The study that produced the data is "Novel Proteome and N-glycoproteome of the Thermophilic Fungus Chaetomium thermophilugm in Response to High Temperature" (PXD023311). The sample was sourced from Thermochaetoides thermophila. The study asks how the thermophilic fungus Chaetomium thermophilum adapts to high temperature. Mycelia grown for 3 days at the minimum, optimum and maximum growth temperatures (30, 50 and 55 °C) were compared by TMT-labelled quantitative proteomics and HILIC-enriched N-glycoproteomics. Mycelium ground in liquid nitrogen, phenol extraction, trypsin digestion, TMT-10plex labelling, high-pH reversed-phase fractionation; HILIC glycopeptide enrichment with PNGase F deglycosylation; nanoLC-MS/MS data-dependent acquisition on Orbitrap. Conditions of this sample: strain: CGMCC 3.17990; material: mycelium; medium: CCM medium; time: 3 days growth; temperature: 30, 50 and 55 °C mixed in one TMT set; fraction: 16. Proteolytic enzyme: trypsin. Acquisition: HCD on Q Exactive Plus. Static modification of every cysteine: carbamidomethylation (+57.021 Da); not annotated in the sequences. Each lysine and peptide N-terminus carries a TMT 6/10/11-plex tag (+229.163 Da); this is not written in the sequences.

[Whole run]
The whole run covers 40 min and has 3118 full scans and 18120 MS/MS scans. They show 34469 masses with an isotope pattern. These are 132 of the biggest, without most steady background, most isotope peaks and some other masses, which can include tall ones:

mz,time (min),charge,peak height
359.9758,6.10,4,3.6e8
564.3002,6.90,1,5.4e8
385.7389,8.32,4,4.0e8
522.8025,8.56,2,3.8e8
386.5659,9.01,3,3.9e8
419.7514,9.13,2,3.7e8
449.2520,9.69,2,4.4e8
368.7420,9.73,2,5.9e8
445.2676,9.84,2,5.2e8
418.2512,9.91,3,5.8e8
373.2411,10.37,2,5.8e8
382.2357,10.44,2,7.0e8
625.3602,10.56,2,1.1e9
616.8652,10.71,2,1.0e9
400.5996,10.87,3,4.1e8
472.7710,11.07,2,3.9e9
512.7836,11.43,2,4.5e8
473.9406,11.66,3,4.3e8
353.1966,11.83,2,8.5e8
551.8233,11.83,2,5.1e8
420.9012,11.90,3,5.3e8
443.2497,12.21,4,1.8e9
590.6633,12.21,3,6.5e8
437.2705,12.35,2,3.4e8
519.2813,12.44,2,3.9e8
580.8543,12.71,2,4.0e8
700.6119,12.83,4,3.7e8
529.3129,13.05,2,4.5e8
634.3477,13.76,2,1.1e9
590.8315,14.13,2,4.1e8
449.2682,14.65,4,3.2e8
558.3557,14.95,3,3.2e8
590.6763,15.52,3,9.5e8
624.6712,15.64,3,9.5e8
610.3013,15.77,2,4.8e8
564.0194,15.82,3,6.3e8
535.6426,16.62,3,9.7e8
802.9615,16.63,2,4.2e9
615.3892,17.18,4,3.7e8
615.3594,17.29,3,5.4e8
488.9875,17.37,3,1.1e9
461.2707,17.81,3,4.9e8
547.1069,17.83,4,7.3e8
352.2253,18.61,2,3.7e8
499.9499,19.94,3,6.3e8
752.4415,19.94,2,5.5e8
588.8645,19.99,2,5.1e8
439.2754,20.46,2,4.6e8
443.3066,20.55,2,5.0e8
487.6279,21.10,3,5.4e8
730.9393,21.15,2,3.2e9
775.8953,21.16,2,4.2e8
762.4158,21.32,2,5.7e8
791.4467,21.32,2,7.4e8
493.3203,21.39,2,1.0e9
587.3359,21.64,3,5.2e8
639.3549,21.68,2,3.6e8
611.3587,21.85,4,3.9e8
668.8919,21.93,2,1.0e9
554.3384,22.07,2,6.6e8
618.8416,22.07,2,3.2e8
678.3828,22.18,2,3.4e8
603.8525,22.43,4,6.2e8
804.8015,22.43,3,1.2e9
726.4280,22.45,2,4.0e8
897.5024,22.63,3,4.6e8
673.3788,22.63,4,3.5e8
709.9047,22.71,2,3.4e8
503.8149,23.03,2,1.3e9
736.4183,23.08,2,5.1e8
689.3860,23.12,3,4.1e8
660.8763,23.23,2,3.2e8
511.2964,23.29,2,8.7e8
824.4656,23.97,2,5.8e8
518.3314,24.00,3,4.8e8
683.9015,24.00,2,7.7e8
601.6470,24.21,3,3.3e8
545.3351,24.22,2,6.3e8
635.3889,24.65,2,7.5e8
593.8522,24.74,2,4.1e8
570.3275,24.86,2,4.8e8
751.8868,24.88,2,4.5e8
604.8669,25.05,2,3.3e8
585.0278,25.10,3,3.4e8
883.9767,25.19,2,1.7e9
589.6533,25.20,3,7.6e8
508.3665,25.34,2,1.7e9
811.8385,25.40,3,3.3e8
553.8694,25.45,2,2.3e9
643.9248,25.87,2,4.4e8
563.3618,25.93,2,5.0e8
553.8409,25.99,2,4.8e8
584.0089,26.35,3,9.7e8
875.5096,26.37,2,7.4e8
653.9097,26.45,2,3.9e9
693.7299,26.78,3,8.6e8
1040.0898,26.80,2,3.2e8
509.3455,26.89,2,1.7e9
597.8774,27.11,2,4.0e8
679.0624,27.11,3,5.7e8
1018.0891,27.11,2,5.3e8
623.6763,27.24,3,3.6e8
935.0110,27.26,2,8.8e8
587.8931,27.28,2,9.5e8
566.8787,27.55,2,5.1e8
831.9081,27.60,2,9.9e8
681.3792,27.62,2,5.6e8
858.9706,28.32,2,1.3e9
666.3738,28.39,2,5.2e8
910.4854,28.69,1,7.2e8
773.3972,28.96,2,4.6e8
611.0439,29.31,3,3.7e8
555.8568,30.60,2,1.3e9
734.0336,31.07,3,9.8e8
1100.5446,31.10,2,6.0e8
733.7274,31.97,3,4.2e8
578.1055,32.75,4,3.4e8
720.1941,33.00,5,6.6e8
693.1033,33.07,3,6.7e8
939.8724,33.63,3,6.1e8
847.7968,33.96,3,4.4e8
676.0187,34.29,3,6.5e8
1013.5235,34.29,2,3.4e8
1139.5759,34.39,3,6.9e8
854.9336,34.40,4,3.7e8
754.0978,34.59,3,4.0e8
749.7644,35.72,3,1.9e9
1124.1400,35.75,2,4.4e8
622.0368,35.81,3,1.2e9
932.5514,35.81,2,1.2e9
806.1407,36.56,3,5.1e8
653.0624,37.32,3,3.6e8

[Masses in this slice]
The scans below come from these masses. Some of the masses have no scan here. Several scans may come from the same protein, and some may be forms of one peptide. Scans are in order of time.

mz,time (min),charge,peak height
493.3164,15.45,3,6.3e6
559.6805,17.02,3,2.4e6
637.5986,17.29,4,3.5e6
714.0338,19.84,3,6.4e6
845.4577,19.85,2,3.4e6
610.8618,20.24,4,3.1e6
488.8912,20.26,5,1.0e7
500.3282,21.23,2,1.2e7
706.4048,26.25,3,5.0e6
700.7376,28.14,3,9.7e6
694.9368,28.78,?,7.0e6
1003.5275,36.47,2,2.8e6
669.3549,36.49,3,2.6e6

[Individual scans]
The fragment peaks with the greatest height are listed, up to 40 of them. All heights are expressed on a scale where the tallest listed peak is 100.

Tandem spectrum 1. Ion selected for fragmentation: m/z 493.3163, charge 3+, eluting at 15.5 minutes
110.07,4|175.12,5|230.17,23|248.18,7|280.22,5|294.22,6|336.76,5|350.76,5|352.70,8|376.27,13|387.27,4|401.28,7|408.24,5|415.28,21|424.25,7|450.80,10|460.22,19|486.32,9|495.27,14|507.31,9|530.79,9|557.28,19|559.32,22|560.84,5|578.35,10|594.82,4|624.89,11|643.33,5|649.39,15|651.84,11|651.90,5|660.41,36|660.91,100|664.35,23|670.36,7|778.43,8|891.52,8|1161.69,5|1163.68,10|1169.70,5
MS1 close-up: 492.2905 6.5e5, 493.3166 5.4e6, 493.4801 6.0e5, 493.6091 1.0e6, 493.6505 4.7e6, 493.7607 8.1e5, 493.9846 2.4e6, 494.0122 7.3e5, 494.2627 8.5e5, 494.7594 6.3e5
What it could be:
1. KLEAAMK 99%
Protein: Ubiquitin-like domain-containing protein (CTHT_0066710, G0SGL0, Chaetomium thermophilum)
Peak labels: y1 376.27, y2 507.31, y3 578.35, y4 649.39, y5 778.43, y6 891.52, b1^2 294.22, b2^2 350.76, b3^2 415.28, b4^2 450.80, b5^2 486.32, whole tag 230.17

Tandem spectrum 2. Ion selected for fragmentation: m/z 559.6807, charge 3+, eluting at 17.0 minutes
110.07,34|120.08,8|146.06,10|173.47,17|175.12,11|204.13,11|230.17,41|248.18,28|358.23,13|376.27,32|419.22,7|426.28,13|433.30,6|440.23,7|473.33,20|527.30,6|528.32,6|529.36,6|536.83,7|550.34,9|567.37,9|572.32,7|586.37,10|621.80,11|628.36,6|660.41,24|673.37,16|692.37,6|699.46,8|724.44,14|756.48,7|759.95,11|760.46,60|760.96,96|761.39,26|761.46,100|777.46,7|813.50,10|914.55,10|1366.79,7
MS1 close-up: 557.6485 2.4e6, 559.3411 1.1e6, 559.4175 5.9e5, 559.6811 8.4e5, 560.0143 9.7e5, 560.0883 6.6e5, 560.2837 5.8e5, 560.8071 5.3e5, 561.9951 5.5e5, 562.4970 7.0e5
What it could be:
1. QWAETVKK 90%
Protein: Structural maintenance of chromosomes protein (CTHT_0066330, G0SGH3, Chaetomium thermophilum)
Peak labels: y1 376.27, y6^2 567.37, y7^2 660.41, b1 358.23, whole tag 230.17

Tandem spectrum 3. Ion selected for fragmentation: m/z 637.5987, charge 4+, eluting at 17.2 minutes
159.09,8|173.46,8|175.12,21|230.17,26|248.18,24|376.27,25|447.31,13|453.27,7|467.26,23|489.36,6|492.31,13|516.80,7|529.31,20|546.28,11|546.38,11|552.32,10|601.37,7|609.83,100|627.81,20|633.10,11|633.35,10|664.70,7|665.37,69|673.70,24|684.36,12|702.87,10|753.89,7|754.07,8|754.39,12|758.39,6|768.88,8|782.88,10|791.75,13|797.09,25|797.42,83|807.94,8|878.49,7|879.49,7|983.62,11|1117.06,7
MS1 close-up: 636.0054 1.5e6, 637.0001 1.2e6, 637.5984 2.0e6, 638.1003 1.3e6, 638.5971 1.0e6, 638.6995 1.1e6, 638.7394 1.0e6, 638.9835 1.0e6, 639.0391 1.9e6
What it could be:
1. KCGEVADWCPKPGSIR 99%
Protein: 3-hydroxyanthranilate 3,4-dioxygenase (BNA1, G0SCC1, Chaetomium thermophilum)
Peak labels: y1 175.12, y5 529.31, y7 983.62, y7^2 492.31, y9^2 665.37, y12^2 807.94, b4^2 467.26, b5^2 516.80, b6^2 552.32, b7^2 609.83, b8^2 702.87, b9^2 782.88, b11^3 673.70, b14^3 754.07, b15^3 791.75, parent-H2O^4 633.10, parent-NH3^4 633.35, Imm-W 159.09, whole tag 230.17, b14^3 isotope 754.39

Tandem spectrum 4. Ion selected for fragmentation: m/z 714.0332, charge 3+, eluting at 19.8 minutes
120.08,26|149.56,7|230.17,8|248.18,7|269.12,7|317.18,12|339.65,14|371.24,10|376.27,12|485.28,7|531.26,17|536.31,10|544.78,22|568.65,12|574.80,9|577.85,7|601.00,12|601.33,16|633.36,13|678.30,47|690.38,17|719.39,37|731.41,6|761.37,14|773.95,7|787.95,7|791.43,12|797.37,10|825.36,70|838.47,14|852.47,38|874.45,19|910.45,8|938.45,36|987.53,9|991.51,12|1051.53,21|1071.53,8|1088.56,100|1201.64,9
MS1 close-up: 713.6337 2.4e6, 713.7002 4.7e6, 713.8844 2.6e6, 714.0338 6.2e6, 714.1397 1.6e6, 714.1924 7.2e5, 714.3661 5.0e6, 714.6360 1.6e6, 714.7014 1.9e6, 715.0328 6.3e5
What it could be:
1. EGDM[+15.9949]FLLPGNTPHNPVR at M+1 99%
Protein: 3-hydroxyanthranilate 3,4-dioxygenase (BNA1, G0SCC1, Chaetomium thermophilum)
Peak labels: y3 371.24, y4 485.28, y6 719.39, y9 991.51, y10 1088.56, y10^2 544.78, y11 1201.64, y13^2 731.41, b3 531.26, b4 678.30, b5 825.36, b6 938.45, b7 1051.53, y10-NH3 1071.53, b5-CH4SO 761.37, b6-CH4SO 874.45, b7-CH4SO 987.53, a5 797.37, a6 910.45, int. PGN 269.12, Imm-F 120.08, whole tag 230.17

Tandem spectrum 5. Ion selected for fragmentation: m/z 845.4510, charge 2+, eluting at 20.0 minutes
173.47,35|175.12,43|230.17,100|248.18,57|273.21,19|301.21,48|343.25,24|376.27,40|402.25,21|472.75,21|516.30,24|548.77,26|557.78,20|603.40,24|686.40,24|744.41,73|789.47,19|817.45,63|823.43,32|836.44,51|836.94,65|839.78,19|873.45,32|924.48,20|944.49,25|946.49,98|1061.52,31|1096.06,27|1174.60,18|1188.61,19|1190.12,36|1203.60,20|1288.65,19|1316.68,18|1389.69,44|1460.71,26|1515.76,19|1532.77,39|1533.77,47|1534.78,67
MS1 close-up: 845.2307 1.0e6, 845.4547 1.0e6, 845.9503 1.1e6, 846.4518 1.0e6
What it could be:
1. ATNLDEATSALAQR 99%
Protein: Phosphatase-like protein (CTHT_0068930, G0SH70, Chaetomium thermophilum)
Peak labels: y1 175.12, y8 817.45, y9 946.49, y10 1061.52, y11 1174.60, y12 1288.65, y13 1389.69, b1 301.21, b2 402.25, b3 516.30, b5 744.41, b6 873.45, b7 944.49, b10 1203.60, b11 1316.68, a1 273.21, parent-H2O^2 836.44, parent-NH3^2 836.94, whole tag 230.17

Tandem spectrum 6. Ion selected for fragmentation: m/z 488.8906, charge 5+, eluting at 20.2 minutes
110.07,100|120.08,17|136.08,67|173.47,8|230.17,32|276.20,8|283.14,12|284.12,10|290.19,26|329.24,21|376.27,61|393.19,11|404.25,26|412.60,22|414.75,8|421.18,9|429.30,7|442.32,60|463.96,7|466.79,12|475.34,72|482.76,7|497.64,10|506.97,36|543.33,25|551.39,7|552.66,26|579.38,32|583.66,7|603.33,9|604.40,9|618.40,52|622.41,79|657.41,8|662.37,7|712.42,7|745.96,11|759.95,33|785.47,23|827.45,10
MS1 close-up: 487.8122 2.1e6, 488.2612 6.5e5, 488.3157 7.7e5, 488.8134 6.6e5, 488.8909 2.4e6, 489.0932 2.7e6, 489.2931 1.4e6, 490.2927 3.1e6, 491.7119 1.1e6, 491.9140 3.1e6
What it could be:
1. VLHLDAKPGEHYFVK 99%
Protein: PWWP domain-containing protein (CTHT_0009460, G0S0B8, Chaetomium thermophilum)
Peak labels: y1 376.27, y2 475.34, y3 622.41, y4 785.47, y8^2 603.33, y11^3 583.66, b1 329.24, b2 442.32, b3 579.38, b3^2 290.19, b5^2 404.25, b7^2 618.40, b7^3 412.60, b9^3 463.96, b10^2 759.95, b10^3 506.97, b11^3 552.66, y3-H2O 604.40, a3 551.39, int. PGE 284.12, int. PGEH 421.18, int. AK 429.30, int. LDAK 657.41, Imm-H 110.07, Imm-F 120.08, Imm-Y 136.08, whole tag 230.17

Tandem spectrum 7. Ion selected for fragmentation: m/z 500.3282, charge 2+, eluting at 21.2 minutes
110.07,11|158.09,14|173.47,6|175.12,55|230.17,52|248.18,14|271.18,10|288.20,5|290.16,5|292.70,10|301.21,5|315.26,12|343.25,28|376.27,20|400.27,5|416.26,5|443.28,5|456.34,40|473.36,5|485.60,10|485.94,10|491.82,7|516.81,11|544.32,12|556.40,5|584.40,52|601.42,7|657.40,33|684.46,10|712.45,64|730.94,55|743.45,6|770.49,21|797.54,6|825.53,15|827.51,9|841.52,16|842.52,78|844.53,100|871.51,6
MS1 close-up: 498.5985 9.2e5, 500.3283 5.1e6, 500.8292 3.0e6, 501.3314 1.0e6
What it could be:
1. LLQAVAR 90%
Protein: Uncharacterized protein (CTHT_0012820, G0S197, Chaetomium thermophilum)
Peak labels: y1 175.12, y4 416.26, y5 544.32, y6 657.40, b1 343.25, b2 456.34, b3 584.40, b6 825.53, y1-NH3 158.09, a1 315.26, a3 556.40, a6 797.54, parent-NH3^2 491.82, whole tag 230.17

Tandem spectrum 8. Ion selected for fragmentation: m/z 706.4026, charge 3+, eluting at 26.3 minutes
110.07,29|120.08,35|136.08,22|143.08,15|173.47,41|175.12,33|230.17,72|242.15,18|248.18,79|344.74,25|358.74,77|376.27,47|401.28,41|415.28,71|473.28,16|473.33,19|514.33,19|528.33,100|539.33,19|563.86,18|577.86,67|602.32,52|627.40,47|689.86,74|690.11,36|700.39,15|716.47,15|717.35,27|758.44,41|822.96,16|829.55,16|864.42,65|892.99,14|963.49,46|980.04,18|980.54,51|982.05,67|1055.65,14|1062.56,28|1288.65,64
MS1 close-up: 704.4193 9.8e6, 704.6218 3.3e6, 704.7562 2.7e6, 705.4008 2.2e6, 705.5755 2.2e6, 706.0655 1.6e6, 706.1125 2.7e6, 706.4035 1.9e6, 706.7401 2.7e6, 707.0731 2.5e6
What it could be:
1. KELPEVVFDEQLGR 99%
Protein: tRNA (guanine(26)-N(2))-dimethyltransferase (CTHT_0038300, G0S8J4, Chaetomium thermophilum)
Peak labels: y1 175.12, y4 473.28, y5 602.32, y6 717.35, y7 864.42, y8 963.49, y9 1062.56, y11 1288.65, b2 716.47, b2^2 358.74, b3 829.55, b3^2 415.28, b5 1055.65, b5^2 528.33, b6^2 577.86, b7^2 627.40, b9^2 758.44, b10^2 822.96, int. QL 242.15, Imm-F 120.08, whole tag 230.17

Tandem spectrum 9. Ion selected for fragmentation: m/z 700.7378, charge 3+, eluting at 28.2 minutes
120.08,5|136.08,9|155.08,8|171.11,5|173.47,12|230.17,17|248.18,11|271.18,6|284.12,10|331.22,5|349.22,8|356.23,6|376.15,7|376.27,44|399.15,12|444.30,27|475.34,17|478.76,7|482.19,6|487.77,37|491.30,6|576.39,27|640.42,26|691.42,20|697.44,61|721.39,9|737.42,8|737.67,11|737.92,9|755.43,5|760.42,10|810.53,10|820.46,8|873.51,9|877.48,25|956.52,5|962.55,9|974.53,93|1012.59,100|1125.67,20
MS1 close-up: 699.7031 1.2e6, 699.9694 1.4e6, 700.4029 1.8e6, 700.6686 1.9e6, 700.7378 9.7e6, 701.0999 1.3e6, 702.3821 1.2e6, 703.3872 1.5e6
What it could be:
1. TLPVGLSDIPGEDTVK at M+1 99%
Protein: Casein kinase II subunit beta (CTHT_0044420, G0S938, Chaetomium thermophilum)
Peak labels: y1 376.27, y2 475.34, y3 576.39, y4 691.42, y5 820.46, y6 877.48, y7 974.53, y7^2 487.77, b1 331.22, b2 444.30, b4 640.42, b5 697.44, b6 810.53, b8 1012.59, b9 1125.67, y7-H2O 956.52, y7-H2O^2 478.76, y12-H2O^2 721.39, int. PG 155.08, int. GL 171.11, int. PGE 284.12, int. PGED 399.15, whole tag 230.17

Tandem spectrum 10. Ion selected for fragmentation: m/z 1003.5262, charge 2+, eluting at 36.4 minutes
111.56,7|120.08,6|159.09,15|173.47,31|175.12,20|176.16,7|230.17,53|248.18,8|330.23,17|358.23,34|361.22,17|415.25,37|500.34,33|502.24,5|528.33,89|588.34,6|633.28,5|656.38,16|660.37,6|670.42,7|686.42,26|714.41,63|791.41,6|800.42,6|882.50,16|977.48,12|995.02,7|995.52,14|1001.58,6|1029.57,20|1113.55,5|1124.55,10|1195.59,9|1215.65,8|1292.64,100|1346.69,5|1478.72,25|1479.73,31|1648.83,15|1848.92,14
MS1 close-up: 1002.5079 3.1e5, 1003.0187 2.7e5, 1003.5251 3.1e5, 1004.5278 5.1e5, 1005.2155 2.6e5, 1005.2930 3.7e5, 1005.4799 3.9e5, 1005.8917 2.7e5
What it could be:
1. QGLWPAFWMLGESVR 99%
Protein: Endo-1,3(4)-beta-glucanase-like protein (CTHT_0047340, G0S9V7, Chaetomium thermophilum)
Peak labels: y1 175.12, y3 361.22, y6 660.37, y7 791.41, y8 977.48, y9 1124.55, y10 1195.59, y11 1292.64, y12 1478.72, y14 1648.83, b1 358.23, b2 415.25, b3 528.33, b4 714.41, b6 882.50, b7 1029.57, b8 1215.65, b9 1346.69, a1 330.23, a3 500.34, a4 686.42, a7 1001.58, parent-NH3^2 995.02, int. WPAF 502.24, int. PAFWM 633.28, Imm-F 120.08, Imm-W 159.09, whole tag 230.17, parent-NH3^2 isotope 995.52, y12 isotope 1479.73

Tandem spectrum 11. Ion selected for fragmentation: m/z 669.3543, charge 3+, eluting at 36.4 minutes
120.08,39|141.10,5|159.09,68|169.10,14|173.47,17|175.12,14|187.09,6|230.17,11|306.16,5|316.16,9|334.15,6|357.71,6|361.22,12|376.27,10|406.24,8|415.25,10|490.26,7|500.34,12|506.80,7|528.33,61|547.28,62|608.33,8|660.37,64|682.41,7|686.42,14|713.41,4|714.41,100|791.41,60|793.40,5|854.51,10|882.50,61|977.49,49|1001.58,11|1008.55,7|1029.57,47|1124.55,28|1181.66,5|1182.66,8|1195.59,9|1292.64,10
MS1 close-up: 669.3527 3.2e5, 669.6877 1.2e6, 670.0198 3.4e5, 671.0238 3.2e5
The same neutral mass as scan 10, in a different charge state and at about the same time. Recurring here: scan 10's y1, y3, y6, y7, y8, y9, y10 and y11.
What it could be:
1. QGLWPAFWMLGESVR 99%
Protein: Endo-1,3(4)-beta-glucanase-like protein (CTHT_0047340, G0S9V7, Chaetomium thermophilum)
Peak labels: y1 175.12, y3 361.22, y4 490.26, y5 547.28, y6 660.37, y7 791.41, y8 977.49, y9 1124.55, y10 1195.59, y11 1292.64, b2 415.25, b3 528.33, b4 714.41, b6 882.50, b7 1029.57, a3 500.34, a4 686.42, a6 854.51, a7 1001.58, int. PA-CO 141.10, int. PA 169.10, int. FW-CO 306.16, int. PAF 316.16, int. FW 334.15, Imm-F 120.08, Imm-W 159.09, whole tag 230.17

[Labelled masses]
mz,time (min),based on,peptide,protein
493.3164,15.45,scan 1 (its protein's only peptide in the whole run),KLEAAMK,Ubiquitin-like domain-containing protein (G0SGL0) (rests on one peptide)
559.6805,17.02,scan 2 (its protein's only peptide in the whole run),QWAETVKK,Structural maintenance of chromosomes protein (G0SGH3) (rests on one peptide)
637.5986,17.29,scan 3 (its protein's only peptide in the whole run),KCGEVADWCPKPGSIR,BNA1 (rests on one peptide)
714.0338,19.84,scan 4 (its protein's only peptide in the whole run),EGDM[+15.9949]FLLPGNTPHNPVR at M+1,BNA1 (rests on one peptide)
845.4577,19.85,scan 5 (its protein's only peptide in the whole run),ATNLDEATSALAQR,Phosphatase-like protein (G0SH70) (rests on one peptide)
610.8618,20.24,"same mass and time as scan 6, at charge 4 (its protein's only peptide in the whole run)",VLHLDAKPGEHYFVK,PWWP domain-containing protein (G0S0B8) (rests on one peptide)
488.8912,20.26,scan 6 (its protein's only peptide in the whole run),VLHLDAKPGEHYFVK,PWWP domain-containing protein (G0S0B8) (rests on one peptide)
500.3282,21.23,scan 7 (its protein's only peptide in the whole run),LLQAVAR,Uncharacterized protein (G0S197) (rests on one peptide)
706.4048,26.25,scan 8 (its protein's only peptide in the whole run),KELPEVVFDEQLGR,tRNA (guanine(26)-N(2))-dimethyltransferase (G0S8J4) (rests on one peptide)
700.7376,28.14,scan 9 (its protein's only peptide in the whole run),TLPVGLSDIPGEDTVK at M+1,Casein kinase II subunit beta (G0S938) (rests on one peptide)
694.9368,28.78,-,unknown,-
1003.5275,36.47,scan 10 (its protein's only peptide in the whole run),QGLWPAFWMLGESVR,"Endo-1,3(4)-beta-glucanase-like protein (G0S9V7) (rests on one peptide)"
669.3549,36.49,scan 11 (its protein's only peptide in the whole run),QGLWPAFWMLGESVR,"Endo-1,3(4)-beta-glucanase-like protein (G0S9V7) (rests on one peptide)"

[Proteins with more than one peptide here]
- Scans 3 and 4: 2 peptides of 3-hydroxyanthranilate 3,4-dioxygenase (BNA1, G0SCC1, Chaetomium thermophilum). These scans cover residues 80-96 and 160-175 of its 180 residues.